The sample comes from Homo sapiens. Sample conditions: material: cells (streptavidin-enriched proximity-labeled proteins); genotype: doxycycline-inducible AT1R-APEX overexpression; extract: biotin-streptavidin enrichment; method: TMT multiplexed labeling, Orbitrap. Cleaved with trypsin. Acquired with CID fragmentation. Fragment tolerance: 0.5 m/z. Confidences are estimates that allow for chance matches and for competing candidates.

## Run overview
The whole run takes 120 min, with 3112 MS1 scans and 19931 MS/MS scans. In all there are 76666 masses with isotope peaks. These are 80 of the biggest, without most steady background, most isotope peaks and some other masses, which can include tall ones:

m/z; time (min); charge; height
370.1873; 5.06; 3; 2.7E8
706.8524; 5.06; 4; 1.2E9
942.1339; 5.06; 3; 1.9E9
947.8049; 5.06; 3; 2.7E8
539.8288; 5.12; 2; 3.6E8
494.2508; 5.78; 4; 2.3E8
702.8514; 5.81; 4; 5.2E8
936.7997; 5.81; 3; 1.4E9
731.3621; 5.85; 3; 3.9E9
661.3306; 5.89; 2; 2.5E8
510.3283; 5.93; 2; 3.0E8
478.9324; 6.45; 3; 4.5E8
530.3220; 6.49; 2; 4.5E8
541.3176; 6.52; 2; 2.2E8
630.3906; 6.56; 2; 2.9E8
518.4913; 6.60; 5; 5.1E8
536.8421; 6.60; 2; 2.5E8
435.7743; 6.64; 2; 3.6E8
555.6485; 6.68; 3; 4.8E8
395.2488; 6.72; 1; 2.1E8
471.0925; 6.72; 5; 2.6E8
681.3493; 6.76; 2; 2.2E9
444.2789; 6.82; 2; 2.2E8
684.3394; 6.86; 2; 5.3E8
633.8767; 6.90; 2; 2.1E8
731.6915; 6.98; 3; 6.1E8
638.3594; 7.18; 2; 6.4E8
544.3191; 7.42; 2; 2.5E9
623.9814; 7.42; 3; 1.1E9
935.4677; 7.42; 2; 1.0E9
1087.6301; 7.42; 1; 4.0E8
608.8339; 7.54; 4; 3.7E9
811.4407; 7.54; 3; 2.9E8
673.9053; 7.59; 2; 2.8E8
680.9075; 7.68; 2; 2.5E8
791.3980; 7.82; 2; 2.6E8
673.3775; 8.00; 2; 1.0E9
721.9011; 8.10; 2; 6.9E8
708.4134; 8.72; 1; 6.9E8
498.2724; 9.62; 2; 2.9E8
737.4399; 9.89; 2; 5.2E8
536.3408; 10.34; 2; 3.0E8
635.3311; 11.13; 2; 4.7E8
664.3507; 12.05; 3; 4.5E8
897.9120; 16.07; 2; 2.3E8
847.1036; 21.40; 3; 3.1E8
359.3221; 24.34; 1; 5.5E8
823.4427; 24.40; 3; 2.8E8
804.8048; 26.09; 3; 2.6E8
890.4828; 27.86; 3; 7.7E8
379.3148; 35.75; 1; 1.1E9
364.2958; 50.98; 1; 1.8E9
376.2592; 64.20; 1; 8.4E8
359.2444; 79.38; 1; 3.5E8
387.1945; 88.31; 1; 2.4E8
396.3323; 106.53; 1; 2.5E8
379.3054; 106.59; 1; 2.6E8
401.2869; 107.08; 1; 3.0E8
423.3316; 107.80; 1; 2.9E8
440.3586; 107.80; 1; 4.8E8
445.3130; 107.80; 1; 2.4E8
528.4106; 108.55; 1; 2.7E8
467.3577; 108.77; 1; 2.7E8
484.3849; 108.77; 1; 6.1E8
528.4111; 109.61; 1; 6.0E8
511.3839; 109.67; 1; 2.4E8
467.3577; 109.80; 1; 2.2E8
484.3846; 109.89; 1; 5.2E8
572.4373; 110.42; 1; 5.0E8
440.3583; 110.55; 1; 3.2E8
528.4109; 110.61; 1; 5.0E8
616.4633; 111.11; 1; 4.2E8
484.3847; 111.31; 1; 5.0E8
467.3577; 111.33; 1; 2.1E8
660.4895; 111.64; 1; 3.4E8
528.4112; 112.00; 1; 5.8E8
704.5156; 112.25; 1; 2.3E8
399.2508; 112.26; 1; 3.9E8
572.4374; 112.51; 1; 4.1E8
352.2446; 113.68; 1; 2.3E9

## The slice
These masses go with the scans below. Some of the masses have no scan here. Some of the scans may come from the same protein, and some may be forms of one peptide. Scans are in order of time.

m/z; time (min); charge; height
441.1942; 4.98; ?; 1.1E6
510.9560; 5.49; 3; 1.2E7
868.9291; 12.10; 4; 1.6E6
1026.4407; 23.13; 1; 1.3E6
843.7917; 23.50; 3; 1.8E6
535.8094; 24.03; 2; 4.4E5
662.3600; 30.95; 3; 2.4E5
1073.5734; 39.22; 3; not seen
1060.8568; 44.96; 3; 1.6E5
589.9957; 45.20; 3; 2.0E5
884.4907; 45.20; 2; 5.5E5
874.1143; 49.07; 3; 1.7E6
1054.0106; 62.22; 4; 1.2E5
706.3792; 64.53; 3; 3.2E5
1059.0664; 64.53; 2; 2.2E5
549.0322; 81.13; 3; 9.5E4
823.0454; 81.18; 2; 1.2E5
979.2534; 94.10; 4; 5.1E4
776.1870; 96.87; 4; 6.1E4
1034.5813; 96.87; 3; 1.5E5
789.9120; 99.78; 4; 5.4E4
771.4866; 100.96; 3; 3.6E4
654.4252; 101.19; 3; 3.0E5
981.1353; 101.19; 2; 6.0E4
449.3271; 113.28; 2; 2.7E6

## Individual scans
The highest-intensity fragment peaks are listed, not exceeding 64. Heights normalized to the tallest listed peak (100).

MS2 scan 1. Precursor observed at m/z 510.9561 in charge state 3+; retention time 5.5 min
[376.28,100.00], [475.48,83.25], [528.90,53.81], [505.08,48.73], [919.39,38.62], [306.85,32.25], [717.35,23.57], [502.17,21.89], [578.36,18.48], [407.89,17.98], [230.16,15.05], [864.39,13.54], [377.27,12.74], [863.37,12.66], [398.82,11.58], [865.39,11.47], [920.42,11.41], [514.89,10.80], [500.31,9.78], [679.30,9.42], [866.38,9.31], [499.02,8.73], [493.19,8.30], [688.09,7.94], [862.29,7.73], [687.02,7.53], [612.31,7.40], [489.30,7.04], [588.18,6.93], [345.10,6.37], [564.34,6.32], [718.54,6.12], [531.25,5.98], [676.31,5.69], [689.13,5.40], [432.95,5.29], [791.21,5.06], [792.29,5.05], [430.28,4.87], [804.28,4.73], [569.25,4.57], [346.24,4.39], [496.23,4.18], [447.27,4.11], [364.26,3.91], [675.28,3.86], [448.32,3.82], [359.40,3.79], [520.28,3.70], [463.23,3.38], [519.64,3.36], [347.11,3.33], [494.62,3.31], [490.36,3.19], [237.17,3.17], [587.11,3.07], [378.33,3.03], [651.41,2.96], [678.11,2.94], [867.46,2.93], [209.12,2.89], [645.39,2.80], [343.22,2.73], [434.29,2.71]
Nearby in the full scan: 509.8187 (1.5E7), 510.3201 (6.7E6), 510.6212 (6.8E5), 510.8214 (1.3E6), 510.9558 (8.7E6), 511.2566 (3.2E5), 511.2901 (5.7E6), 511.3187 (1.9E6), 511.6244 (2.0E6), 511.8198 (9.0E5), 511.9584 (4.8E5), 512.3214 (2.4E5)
Shortlist:
1. (tmt)-SLTGESDHVK(tmt)	99%
Matched peaks: {"y3 2+": 306.85, "y1": 376.28, "y1 M+1": 377.27, "y5-H2O 2+": 398.82, "y5 2+": 407.89, "b2": 430.28, "y2": 475.48, "precursor-H2O 3+": 505.08, "b8 2+": 528.90, "b3": 531.25, "b9 2+": 578.36, "y3": 612.31, "b5": 717.35, "b5 M+1": 718.54, "b6": 804.28, "b7": 919.39, "b7 M+1": 920.42}

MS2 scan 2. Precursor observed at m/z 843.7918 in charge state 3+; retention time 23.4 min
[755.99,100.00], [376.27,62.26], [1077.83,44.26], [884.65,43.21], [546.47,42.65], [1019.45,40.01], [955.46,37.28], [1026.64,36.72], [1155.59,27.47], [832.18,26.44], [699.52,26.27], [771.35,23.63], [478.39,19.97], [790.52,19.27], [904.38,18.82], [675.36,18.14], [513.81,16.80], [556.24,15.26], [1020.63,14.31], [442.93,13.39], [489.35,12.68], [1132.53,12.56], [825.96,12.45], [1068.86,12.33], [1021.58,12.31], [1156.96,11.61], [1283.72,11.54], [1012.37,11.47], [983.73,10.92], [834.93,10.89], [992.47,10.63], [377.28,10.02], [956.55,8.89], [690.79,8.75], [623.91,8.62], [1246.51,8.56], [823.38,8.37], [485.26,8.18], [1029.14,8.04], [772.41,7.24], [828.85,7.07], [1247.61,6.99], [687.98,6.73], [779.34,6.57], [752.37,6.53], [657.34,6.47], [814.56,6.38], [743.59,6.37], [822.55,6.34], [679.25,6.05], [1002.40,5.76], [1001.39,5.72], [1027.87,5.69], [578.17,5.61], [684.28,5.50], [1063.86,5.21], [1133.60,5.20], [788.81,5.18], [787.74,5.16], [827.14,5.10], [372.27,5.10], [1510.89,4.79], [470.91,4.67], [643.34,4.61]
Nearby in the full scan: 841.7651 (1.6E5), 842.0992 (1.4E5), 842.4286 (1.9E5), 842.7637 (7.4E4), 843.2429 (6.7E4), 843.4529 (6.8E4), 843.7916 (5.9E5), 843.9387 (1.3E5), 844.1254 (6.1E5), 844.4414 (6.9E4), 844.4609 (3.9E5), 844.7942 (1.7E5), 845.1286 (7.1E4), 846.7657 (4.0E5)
Shortlist:
1. (tmt)-AALASQIAAEQNLDNDEGLK(tmt)	99%
Matched peaks: {"b2": 372.27, "y1": 376.27, "y1 M+1": 377.28, "b7 2+": 442.93, "b8 2+": 478.39, "b3": 485.26, "y2": 489.35, "b9 2+": 513.81, "y3": 546.47, "b4": 556.24, "b10 2+": 578.17, "y9 2+": 623.91, "b5": 643.34, "y4-H2O": 657.34, "y4": 675.36, "y10 2+": 687.98, "b12 2+": 699.52, "y11 2+": 752.37, "b13 2+": 755.99, "b6": 771.35, "y12 2+": 787.74, "y5": 790.52, "y13-H2O 2+": 814.56, "y13 2+": 823.38, "b7": 884.65, "y6": 904.38, "b8": 955.46, "b8 M+1": 956.55, "b17 2+": 992.47, "y7-H2O": 1001.39, "y7-NH3": 1002.40, "y7": 1019.45, "y7 M+1": 1020.63, "b9": 1026.64, "b19 2+": 1077.83, "y8": 1132.53, "y8 M+1": 1133.60, "b10": 1155.59, "y9": 1246.51, "y9 M+1": 1247.61, "b11": 1283.72, "b13": 1510.89}

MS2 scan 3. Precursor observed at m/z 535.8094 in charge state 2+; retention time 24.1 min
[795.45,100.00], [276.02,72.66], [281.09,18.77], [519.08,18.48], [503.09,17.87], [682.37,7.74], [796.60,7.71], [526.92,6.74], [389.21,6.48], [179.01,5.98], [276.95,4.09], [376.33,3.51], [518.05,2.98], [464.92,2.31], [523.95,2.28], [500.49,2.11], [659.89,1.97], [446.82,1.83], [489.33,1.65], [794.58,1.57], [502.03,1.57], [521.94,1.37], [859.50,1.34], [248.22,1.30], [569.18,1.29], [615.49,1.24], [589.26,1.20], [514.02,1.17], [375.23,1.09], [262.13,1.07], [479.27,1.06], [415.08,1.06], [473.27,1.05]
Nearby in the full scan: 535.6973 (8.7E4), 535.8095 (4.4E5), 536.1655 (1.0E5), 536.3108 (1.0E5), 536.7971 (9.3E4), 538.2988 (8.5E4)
Shortlist:
1. (tmt)-EPIILPC(cam)	98%
Matched peaks: {"y1": 179.01, "y2": 276.02, "y3": 389.21, "precursor-H2O 2+": 526.92, "b4": 682.37, "b5": 795.45, "b5 M+1": 796.60}

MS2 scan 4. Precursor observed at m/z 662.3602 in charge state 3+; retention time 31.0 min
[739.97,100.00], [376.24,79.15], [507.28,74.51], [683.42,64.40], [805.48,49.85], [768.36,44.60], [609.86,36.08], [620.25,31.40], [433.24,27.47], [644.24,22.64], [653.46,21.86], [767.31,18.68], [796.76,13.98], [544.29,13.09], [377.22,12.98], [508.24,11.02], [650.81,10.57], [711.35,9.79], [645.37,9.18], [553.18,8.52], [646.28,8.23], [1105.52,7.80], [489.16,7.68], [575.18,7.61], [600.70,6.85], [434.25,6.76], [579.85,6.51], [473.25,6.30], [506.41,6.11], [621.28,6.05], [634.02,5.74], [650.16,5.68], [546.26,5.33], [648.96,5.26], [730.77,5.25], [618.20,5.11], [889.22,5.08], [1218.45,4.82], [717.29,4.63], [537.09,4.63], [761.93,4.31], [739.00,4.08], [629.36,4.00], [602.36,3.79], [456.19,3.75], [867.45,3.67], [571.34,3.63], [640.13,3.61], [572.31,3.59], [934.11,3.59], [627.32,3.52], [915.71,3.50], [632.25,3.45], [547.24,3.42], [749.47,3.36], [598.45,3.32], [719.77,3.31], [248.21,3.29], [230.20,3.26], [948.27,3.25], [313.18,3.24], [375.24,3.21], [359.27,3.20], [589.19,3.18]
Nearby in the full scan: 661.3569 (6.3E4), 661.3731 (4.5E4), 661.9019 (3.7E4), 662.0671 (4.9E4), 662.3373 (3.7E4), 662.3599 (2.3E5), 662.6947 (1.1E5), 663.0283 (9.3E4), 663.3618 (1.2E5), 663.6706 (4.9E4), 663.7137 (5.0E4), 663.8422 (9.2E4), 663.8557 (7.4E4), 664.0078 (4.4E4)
Shortlist:
1. (tmt)-SVETAGDSELFLMK(tmt)	99%
Matched peaks: {"y1": 376.24, "y1 M+1": 377.22, "y2": 507.28, "y2 M+1": 508.24, "b9-H2O 2+": 544.29, "b9 2+": 553.18, "b10-H2O 2+": 600.70, "y3-H2O": 602.36, "b10 2+": 609.86, "y3": 620.25, "y3 M+1": 621.28, "b11 2+": 683.42, "b5": 717.29, "b12 2+": 739.97, "y4-H2O": 749.47, "y4": 767.31, "b13-H2O 2+ or b13-NH3 2+": 796.76, "b13 2+": 805.48, "b9": 1105.52}

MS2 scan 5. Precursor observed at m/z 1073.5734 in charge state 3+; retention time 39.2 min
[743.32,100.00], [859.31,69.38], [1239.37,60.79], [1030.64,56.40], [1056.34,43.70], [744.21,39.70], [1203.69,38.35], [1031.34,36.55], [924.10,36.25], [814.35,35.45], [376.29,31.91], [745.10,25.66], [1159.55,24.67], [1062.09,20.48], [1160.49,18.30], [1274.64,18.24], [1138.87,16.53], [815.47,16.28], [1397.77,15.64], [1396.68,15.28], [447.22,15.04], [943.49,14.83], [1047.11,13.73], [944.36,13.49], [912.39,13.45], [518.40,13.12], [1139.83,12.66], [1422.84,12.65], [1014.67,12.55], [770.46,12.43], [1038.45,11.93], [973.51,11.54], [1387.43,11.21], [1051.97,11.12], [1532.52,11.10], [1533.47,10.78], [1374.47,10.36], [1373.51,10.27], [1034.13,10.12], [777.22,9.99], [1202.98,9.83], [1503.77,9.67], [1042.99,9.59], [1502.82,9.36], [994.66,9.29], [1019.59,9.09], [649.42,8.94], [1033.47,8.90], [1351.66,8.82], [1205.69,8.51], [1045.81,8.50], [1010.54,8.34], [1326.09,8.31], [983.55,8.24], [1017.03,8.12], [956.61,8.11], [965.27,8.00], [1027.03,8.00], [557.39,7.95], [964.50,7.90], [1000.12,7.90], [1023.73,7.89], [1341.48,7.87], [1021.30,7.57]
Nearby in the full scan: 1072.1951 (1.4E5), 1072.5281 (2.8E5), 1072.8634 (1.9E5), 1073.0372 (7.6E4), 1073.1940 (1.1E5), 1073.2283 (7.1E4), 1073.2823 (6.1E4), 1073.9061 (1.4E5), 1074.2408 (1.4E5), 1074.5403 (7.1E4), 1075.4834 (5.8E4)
Shortlist:
1. (tmt)-EYVRPGLPVTFIDEVDSEEAPQAAK(tmt)	99%
Matched peaks: {"y1": 376.29, "y2": 447.22, "y3": 518.40, "y5": 743.32, "y5 M+1": 744.21, "b4": 777.22, "y6": 814.35, "y6 M+1": 815.47, "b13 2+": 859.31, "y7": 943.49, "b15 2+": 973.51, "b16-H2O 2+": 1021.30, "b16 2+": 1030.64, "b18 2+": 1138.87, "y9": 1159.55, "y9 M+1": 1160.49, "b19 2+": 1202.98, "y10": 1274.64, "b10": 1341.48, "b22 2+": 1351.66, "y11": 1373.51, "y11 M+1": 1374.47, "y12": 1502.82, "y12 M+1": 1503.77}

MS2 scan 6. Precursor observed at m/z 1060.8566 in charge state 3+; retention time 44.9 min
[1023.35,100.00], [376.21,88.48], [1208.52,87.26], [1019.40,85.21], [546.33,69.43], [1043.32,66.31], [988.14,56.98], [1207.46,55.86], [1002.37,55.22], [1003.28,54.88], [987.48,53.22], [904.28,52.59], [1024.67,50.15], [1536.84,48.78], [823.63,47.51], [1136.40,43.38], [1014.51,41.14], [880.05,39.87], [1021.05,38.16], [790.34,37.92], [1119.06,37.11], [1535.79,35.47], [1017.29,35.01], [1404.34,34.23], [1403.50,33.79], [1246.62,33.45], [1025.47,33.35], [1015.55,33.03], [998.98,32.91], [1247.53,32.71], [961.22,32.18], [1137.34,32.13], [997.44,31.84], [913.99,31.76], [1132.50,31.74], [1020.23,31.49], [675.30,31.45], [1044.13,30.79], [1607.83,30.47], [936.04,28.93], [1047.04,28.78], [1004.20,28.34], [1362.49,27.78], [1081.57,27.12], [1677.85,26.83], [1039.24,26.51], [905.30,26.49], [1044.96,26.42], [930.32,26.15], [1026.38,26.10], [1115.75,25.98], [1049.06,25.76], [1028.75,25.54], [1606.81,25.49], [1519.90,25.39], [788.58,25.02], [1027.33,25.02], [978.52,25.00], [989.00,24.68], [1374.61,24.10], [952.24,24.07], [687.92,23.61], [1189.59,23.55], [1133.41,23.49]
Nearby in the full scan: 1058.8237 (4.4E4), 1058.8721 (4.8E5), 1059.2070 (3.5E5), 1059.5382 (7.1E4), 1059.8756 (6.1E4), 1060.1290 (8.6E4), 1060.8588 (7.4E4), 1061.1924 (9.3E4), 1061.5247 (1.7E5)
Relative to scan 2, this peptide measures about 651.19 Da heavier. Recurring here: that scan's y3, y4, y5, y7, y8, y9, y10 2+ and y13 2+. Moved by the same mass: scan 2's b2 to 1023.35 (b9 here), b3 to 1136.40 (b10 here), b4 to 1207.46 (b11 here), b7 to 1535.79 (b14 here), b8 to 1606.81 (b15 here).
Shortlist:
1. SC(cam)VLFNC(cam)AALASQIAAEQNLDNDEGLK(tmt)	99%
Matched peaks: {"y1": 376.21, "y3": 546.33, "y4": 675.30, "y10 2+": 687.92, "y5": 790.34, "y13 2+": 823.63, "y14 2+": 880.05, "y6 or b17 2+": 904.28, "b8": 952.24, "y16-H2O 2+": 978.52, "y16 2+": 987.48, "y7": 1019.40, "y7 M+1": 1020.23, "b9": 1023.35, "b20 2+": 1081.57, "y8": 1132.50, "y8 M+1": 1133.41, "b10": 1136.40, "b10 M+1": 1137.34, "b11": 1207.46, "y9": 1246.62, "y9 M+1": 1247.53, "y10": 1374.61, "b26 2+": 1403.50, "b14": 1535.79, "b15": 1606.81, "b15 M+1": 1607.83, "b16": 1677.85}

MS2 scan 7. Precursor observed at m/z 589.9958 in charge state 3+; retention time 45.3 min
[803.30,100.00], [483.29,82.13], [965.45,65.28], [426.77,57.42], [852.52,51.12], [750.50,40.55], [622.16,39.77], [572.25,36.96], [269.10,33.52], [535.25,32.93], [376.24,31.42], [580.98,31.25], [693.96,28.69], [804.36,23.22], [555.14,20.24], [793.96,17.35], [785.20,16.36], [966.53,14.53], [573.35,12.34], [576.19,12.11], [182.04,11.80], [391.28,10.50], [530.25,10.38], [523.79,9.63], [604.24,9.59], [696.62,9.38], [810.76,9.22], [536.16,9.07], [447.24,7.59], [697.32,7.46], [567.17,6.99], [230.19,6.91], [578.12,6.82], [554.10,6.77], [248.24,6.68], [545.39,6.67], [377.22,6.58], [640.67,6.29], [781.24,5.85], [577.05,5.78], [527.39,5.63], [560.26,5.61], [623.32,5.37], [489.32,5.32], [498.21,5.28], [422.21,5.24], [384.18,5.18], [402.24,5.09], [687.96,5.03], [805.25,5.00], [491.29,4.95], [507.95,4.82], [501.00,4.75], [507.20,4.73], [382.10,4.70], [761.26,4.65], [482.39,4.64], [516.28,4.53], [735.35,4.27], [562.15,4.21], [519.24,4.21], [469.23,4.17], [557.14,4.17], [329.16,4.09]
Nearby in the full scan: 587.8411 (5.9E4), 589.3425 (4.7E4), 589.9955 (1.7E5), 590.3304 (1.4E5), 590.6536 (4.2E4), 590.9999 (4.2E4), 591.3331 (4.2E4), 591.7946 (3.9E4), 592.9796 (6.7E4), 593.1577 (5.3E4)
Shortlist:
1. (tmt)-VPEPEAIPPNILSY	99%
Matched peaks: {"y1": 182.04, "y2": 269.10, "b1": 329.16, "y3": 382.10, "b5 2+": 391.28, "b7 2+": 483.29, "a3": 527.39, "b3": 555.14, "b11 2+": 693.96, "b12 2+": 750.50, "b13-H2O 2+": 785.20, "b13 2+": 793.96, "y7": 803.30, "y7 M+1": 804.36, "b6": 852.52, "b7": 965.45, "b7 M+1": 966.53}

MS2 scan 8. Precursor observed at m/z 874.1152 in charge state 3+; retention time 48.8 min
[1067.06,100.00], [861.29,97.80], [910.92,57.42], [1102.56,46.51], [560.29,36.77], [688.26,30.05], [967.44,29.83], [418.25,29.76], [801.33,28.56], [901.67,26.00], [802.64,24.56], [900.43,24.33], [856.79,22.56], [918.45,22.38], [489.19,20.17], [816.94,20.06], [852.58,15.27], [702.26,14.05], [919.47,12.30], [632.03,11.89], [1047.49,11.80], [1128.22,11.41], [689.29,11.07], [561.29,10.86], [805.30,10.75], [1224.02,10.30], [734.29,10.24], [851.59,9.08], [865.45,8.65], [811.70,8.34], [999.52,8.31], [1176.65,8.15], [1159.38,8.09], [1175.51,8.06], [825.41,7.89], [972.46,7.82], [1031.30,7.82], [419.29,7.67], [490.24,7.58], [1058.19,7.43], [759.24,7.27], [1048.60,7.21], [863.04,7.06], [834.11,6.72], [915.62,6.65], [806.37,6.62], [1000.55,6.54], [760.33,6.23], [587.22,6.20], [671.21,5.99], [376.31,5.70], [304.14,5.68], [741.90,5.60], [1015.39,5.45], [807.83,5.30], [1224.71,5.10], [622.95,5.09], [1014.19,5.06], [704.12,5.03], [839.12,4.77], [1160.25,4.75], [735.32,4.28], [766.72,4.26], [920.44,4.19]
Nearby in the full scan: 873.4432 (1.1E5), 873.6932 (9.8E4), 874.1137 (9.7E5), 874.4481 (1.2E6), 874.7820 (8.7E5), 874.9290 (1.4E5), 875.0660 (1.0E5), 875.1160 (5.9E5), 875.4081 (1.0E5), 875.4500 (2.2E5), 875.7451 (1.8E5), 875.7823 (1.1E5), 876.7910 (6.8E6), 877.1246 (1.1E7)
Shortlist:
1. (tmt)-DELFALEQSC(cam)AQVVLQAANER	99%
Matched peaks: {"y2": 304.14, "y3": 418.25, "y3 M+1": 419.29, "y4": 489.19, "y4 M+1": 490.24, "y5": 560.29, "y5 M+1": 561.29, "b3": 587.22, "y6": 688.26, "y6 M+1": 689.29, "b4": 734.29, "b4 M+1": 735.32, "y7": 801.33, "b5": 805.30, "b5 M+1": 806.37, "b12 2+": 811.70, "b13 2+": 861.29, "y8": 900.43, "b14-H2O 2+": 901.67, "b14 2+": 910.92, "b6": 918.45, "b6 M+1": 919.47, "b15 2+": 967.44, "y9": 999.52, "y9 M+1": 1000.55, "b7": 1047.49, "b7 M+1": 1048.60, "b18 2+": 1102.56, "b19 2+": 1159.38, "b8": 1175.51, "b20 2+": 1224.02}

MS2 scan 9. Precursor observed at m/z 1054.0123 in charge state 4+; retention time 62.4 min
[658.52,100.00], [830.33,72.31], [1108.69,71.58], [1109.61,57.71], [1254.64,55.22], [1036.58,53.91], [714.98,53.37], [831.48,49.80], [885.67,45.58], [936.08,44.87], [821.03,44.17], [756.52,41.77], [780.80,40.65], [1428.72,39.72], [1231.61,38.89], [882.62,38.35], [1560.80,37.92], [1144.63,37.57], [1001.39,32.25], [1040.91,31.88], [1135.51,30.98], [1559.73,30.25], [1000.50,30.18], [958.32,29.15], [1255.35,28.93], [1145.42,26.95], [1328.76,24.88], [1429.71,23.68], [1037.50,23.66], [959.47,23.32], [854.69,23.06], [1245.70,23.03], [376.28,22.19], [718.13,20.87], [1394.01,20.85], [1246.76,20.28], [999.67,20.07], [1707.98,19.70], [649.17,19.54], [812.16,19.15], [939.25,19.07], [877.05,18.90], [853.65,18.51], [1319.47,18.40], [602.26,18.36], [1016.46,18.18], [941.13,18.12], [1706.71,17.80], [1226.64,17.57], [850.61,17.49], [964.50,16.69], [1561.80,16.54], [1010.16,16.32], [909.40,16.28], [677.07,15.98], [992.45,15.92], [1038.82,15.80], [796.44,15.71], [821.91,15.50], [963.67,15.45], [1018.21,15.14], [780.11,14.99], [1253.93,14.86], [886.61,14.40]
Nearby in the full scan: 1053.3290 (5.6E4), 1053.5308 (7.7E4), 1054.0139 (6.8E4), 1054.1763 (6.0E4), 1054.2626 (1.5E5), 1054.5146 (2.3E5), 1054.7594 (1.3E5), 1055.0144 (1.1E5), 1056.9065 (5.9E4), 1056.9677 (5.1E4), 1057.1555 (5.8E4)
Shortlist:
1. (tmt)-NEEDIGAGDQGLMFGYATDETEEC(cam)MPLTIVLAHK(tmt)	99%
Matched peaks: {"y1": 376.28, "b3": 602.26, "b11 2+": 658.52, "b12 2+": 714.98, "y11 2+": 756.52, "y5": 796.44, "y12 2+": 821.03, "b5": 830.33, "b5 M+1": 831.48, "b15 2+": 882.62, "y21 3+ or y13 2+": 885.67, "y6": 909.40, "y14 2+": 936.08, "b7": 958.32, "b17 2+": 999.67, "y15 2+": 1000.50, "b18-H2O 2+": 1040.91, "y17 2+": 1108.69, "y20 2+": 1253.93, "b12": 1428.72, "b12 M+1": 1429.71, "b13": 1559.73, "b14": 1706.71}

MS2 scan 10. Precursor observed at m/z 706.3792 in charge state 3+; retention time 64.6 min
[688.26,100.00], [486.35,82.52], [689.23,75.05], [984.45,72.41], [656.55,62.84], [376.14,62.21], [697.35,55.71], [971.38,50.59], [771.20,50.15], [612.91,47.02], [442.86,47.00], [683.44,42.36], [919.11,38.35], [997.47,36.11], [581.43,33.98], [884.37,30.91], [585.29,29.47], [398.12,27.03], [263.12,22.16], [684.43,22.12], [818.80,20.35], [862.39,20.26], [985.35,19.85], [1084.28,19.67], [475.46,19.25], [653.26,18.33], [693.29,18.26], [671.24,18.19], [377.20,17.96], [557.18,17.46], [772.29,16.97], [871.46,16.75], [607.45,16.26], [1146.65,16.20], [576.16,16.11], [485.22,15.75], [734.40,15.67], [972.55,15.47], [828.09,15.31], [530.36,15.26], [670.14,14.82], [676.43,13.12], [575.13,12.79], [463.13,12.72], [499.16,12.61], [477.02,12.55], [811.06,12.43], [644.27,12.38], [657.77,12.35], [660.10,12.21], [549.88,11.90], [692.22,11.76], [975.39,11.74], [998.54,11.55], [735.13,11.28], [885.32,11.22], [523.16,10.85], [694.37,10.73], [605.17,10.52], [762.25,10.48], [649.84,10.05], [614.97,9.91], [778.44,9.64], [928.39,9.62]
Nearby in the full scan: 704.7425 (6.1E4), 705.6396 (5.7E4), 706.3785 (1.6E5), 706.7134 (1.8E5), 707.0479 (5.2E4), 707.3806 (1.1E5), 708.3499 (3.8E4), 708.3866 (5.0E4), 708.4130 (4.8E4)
Shortlist:
1. (tmt)-EPTVDISPDTVGTLSLIM	99%
Matched peaks: {"y2": 263.12, "y3": 376.14, "y3 M+1": 377.20, "y4": 463.13, "b7 2+": 486.35, "b3": 557.18, "y5": 576.16, "b11-H2O 2+": 683.44, "b11 2+": 692.22, "y7": 734.40, "b5 or b13 2+": 771.20, "b14 2+": 828.09, "b15-H2O 2+": 862.39, "b15 2+": 871.46, "b6": 884.37, "b6 M+1": 885.32, "b16-H2O 2+": 919.11, "b7": 971.38, "b7 M+1": 972.55, "b17 2+": 984.45, "y11": 1146.65}

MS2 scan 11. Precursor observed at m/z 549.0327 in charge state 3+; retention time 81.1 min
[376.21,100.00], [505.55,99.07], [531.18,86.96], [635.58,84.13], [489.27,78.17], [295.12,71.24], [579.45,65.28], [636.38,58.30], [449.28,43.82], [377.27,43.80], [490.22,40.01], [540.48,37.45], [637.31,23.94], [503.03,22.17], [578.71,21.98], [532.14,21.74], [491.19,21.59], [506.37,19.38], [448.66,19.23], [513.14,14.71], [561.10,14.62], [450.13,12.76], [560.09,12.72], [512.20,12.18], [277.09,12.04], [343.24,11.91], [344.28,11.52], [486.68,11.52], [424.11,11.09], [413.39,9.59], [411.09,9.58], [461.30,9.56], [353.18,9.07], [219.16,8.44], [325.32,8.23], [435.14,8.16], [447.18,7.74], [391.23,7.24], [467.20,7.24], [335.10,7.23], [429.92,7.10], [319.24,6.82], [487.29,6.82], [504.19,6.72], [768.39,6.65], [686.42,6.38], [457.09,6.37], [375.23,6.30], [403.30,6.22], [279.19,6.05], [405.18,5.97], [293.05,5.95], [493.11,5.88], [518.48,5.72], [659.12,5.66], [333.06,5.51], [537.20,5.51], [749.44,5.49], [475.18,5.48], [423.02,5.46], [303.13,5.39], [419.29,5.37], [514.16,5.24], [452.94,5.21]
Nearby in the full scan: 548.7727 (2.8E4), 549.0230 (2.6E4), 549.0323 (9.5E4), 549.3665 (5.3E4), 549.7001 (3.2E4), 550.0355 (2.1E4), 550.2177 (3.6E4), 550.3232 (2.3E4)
Shortlist:
1. (tmt)-AIALINALFLK(tmt)	99%
Matched peaks: {"y1": 376.21, "y5 2+": 411.09, "b6 2+": 413.39, "b7 2+": 449.28, "y2": 489.27, "b8 2+": 505.55, "b9 2+": 578.71, "b10 2+": 635.58, "y4": 749.44}

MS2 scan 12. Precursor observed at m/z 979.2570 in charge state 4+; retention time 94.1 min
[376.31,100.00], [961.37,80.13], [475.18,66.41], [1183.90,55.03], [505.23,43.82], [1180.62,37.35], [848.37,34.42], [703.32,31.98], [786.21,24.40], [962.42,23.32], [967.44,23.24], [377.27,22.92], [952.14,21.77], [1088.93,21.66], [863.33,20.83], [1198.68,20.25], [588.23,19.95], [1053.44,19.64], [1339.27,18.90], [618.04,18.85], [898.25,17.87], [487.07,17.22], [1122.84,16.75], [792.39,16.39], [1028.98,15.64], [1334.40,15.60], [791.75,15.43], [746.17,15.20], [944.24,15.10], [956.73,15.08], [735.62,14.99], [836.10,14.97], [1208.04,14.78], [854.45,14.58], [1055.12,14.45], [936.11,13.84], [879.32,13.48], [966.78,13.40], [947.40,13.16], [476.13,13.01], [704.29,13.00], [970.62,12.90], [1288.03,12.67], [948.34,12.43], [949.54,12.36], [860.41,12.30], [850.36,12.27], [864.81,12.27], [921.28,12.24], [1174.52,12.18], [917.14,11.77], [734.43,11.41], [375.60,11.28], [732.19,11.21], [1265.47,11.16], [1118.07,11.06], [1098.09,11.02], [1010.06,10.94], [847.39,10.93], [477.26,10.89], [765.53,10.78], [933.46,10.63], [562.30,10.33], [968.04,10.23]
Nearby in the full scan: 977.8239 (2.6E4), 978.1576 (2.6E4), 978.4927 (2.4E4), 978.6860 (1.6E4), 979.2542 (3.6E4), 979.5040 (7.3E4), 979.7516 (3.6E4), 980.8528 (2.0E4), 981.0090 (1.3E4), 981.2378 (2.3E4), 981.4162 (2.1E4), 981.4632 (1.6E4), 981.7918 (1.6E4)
Shortlist:
1. (tmt)-EQPSDPQAEQELINSIEQVYFSVDSFDIVK(tmt) via the M+1 peak	45%
2. (tmt)-EQPSDPQAEQELINSIEQ(deam)VYFSVDSFDIVK(tmt)	15%
3. (tmt)-LFDLRADQELLMYSHDNIIC(cam)GITSVAFSRSGR	15%
Matched peaks (best match): {"y1": 376.31, "y1 M+1": 377.27, "y2": 475.18, "y2 M+1": 476.13, "b2": 487.07, "y3": 588.23, "y4": 703.32, "y4 M+1": 704.29, "b5": 786.21, "y5": 850.36, "y16 2+": 1053.44, "y20 2+": 1288.03}

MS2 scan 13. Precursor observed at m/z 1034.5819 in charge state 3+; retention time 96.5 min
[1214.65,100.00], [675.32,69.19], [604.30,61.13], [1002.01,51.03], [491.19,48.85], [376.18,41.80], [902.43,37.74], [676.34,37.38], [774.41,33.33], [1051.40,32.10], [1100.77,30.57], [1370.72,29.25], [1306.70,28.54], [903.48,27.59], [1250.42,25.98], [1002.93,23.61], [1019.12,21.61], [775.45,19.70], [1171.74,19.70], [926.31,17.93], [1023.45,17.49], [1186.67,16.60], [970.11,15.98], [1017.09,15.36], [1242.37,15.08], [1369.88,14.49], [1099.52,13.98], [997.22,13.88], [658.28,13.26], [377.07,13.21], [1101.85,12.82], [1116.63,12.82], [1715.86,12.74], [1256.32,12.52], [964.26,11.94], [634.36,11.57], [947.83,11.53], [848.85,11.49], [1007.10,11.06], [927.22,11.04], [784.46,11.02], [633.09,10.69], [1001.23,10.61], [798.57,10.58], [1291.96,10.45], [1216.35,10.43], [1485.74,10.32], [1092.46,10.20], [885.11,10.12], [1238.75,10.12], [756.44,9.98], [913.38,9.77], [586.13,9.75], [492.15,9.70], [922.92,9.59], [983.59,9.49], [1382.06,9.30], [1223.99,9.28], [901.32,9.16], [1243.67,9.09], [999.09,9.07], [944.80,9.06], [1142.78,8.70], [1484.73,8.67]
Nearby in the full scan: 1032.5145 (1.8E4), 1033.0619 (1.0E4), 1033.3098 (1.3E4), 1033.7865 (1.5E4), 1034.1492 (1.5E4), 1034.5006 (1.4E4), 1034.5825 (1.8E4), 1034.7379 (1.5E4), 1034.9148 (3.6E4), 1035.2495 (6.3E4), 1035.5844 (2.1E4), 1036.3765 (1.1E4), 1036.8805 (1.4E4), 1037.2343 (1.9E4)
Shortlist:
1. (tmt)-ILLLDEATSALDTESEAVVQVALDK(tmt)	99%
Matched peaks: {"y1": 376.18, "y1 M+1": 377.07, "y2": 491.19, "y2 M+1": 492.15, "y3": 604.30, "y4-NH3": 658.28, "y4": 675.32, "y4 M+1": 676.34, "y5-H2O": 756.44, "y5": 774.41, "y5 M+1": 775.45, "b13-H2O 2+": 784.46, "b14-H2O 2+": 848.85, "b15 2+": 901.32, "y6": 902.43, "y6 M+1": 903.48, "y7-H2O": 983.59, "b17 2+": 1002.01, "b18 2+": 1051.40, "b19 2+ or y8": 1100.77, "y9": 1171.74, "b21 2+": 1214.65, "b23 2+": 1306.70, "b11": 1369.88, "y11-NH3": 1370.72, "b12": 1484.73}

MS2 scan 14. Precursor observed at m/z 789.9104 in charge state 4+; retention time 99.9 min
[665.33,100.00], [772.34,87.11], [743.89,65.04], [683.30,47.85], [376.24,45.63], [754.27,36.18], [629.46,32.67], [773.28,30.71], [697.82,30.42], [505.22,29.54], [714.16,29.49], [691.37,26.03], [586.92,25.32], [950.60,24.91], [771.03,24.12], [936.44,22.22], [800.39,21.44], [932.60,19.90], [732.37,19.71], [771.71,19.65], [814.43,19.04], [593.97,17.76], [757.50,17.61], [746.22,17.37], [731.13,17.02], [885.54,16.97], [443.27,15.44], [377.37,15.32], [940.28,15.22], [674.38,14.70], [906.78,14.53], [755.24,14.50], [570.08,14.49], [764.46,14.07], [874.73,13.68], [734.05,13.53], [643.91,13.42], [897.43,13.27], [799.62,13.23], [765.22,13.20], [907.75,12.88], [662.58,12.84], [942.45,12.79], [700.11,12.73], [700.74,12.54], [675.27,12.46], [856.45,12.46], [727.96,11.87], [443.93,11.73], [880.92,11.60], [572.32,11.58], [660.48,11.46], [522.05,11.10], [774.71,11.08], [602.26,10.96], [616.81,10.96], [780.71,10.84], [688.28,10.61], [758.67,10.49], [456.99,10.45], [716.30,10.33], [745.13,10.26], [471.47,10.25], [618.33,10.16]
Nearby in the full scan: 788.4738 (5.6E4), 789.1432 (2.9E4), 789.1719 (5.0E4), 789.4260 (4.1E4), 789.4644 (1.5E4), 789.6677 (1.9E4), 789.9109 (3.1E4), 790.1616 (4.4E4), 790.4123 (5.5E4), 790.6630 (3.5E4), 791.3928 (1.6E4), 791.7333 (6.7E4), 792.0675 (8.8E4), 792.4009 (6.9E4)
Shortlist:
1. (tmt)-NILIMAGDEASTIAEIIEEC(cam)GGLEK(tmt) and a sodium ion in place of a proton (+21.982 Da), position not fixed by the fragments	90%
Matched peaks: {"y1": 376.24, "y1 M+1": 377.37, "y2": 505.22, "y3": 618.33, "b10 2+": 629.46, "b4": 683.30, "y5": 732.37, "b5": 814.43, "y13 2+": 856.45, "b6": 885.54, "b16 2+": 936.44, "b7": 942.45, "y15 2+": 950.60}

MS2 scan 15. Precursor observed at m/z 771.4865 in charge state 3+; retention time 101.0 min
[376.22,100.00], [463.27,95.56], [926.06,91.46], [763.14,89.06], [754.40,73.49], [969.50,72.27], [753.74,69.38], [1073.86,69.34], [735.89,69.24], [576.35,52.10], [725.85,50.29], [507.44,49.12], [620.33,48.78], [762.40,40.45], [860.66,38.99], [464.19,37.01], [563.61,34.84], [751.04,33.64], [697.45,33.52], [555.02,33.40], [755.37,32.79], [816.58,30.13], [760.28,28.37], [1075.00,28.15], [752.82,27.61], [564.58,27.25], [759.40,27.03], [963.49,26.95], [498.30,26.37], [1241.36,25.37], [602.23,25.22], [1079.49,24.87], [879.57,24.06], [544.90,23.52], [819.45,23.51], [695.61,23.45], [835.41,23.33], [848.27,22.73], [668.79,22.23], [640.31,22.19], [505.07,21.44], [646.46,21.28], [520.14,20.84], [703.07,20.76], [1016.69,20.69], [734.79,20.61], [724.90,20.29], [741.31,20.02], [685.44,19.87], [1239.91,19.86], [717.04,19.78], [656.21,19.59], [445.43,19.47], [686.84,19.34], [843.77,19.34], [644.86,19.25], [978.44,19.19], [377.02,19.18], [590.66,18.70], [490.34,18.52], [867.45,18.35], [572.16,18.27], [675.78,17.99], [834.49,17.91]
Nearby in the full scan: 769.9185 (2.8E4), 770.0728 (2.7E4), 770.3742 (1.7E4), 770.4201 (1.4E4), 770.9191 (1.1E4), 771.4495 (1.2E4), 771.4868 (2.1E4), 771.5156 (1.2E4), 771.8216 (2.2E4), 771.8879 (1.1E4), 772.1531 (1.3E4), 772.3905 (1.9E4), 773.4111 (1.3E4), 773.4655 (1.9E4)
Shortlist:
1. (tmt)-LIVPTIM(ox)LLPLTWLSK(tmt)	90%
Matched peaks: {"y1": 376.22, "y1 M+1": 377.02, "y2": 463.27, "y2 M+1": 464.19, "b8-H2O 2+": 555.02, "y3": 576.35, "b9 2+": 620.33, "b10 2+": 668.79, "b11 2+": 725.85, "y4": 762.40, "y13 2+": 879.57, "b14 2+": 926.06, "b15 2+": 969.50, "b9": 1239.91}

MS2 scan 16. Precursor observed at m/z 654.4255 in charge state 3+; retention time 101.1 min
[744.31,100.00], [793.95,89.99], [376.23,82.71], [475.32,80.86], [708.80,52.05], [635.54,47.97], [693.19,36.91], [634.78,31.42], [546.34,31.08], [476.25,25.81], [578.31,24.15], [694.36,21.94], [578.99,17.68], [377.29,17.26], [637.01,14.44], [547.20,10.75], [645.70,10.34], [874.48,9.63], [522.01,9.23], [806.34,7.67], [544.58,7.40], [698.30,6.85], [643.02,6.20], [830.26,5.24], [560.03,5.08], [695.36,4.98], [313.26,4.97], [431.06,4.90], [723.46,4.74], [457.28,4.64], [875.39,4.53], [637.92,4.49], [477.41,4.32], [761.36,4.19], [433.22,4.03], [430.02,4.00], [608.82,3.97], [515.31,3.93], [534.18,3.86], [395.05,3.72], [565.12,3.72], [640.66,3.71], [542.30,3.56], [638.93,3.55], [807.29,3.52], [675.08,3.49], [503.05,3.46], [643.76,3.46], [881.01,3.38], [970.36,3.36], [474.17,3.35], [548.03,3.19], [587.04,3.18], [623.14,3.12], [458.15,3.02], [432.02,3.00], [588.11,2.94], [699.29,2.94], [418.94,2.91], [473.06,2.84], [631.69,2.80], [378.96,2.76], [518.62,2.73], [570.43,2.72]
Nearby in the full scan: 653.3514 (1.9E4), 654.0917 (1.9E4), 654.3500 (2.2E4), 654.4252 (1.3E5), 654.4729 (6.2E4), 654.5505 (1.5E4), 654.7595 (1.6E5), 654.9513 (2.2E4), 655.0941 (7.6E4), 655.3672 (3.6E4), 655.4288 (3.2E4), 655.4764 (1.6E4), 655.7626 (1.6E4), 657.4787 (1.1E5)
Shortlist:
1. (tmt)-ATVFLLPALIFAVK(tmt)	99%
Matched peaks: {"y1": 376.23, "y1 M+1": 377.29, "y2-H2O": 457.28, "y2": 475.32, "y2 M+1": 476.25, "b8 2+": 522.01, "y3": 546.34, "y3 M+1": 547.20, "b9 2+": 578.31, "b10 2+": 634.78, "b11 2+": 708.80, "b12 2+": 744.31, "b5": 761.36, "b13 2+": 793.95, "b6": 874.48, "b6 M+1": 875.39}

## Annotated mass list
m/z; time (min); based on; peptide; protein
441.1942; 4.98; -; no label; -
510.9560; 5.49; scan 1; (tmt)-SLTGESDHVK(tmt); ATP2B1 (or a close relative)
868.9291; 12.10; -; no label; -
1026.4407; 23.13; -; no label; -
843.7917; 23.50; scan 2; (tmt)-AALASQIAAEQNLDNDEGLK(tmt); PDCD6IP
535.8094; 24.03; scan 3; (tmt)-EPIILPC(cam); TRIM9 (or a close relative)
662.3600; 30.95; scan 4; (tmt)-SVETAGDSELFLMK(tmt); FSCN1
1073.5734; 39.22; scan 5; (tmt)-EYVRPGLPVTFIDEVDSEEAPQAAK(tmt); TPRN
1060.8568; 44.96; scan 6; SC(cam)VLFNC(cam)AALASQIAAEQNLDNDEGLK(tmt); PDCD6IP
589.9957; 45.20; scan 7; (tmt)-VPEPEAIPPNILSY; ATP2B1
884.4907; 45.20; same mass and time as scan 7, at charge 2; (tmt)-VPEPEAIPPNILSY; ATP2B1
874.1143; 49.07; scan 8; (tmt)-DELFALEQSC(cam)AQVVLQAANER; FSCN1
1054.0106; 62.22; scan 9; (tmt)-NEEDIGAGDQGLMFGYATDETEEC(cam)MPLTIVLAHK(tmt); MAT2A
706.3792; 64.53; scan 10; (tmt)-EPTVDISPDTVGTLSLIM; PDCD6IP
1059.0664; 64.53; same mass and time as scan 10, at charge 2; (tmt)-EPTVDISPDTVGTLSLIM; PDCD6IP
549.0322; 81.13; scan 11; (tmt)-AIALINALFLK(tmt); ELMO2
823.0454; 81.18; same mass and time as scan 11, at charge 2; (tmt)-AIALINALFLK(tmt); ELMO2
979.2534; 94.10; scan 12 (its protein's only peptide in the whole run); (tmt)-EQPSDPQAEQELINSIEQVYFSVDSFDIVK(tmt) via the M+1 peak (only a guess); VPS50, if the peptide is right (rests on one peptide)
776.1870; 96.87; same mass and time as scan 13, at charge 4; (tmt)-ILLLDEATSALDTESEAVVQVALDK(tmt); ABCB1
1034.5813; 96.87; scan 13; (tmt)-ILLLDEATSALDTESEAVVQVALDK(tmt); ABCB1
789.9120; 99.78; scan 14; (tmt)-NILIMAGDEASTIAEIIEEC(cam)GGLEK(tmt) and a sodium ion in place of a proton (+21.982 Da), position not fixed by the fragments; KPNA3
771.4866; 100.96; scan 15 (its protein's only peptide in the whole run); (tmt)-LIVPTIM(ox)LLPLTWLSK(tmt); MT-ND4 (rests on one peptide)
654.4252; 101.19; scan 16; (tmt)-ATVFLLPALIFAVK(tmt); PROM1
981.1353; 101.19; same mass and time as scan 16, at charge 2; (tmt)-ATVFLLPALIFAVK(tmt); PROM1
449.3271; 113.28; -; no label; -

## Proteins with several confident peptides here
- Scans 1 and 7: 2 peptides of Plasma membrane calcium-transporting ATPase 1 (ATP2B1, P20020). These scans cover residues 242-251 and 500-513 of its 1220 residues. 1 of the peptides could also come from a close relative.
- Scans 2, 6 and 10: 3 peptides of Programmed cell death 6-interacting protein (PDCD6IP, Q8WUM4). These scans cover residues 121-147 and 174-191 of its 868 residues.
- Scans 4 and 8: 2 peptides of Fascin (FSCN1, Q16658). These scans cover residues 251-271 and 366-379 of its 493 residues.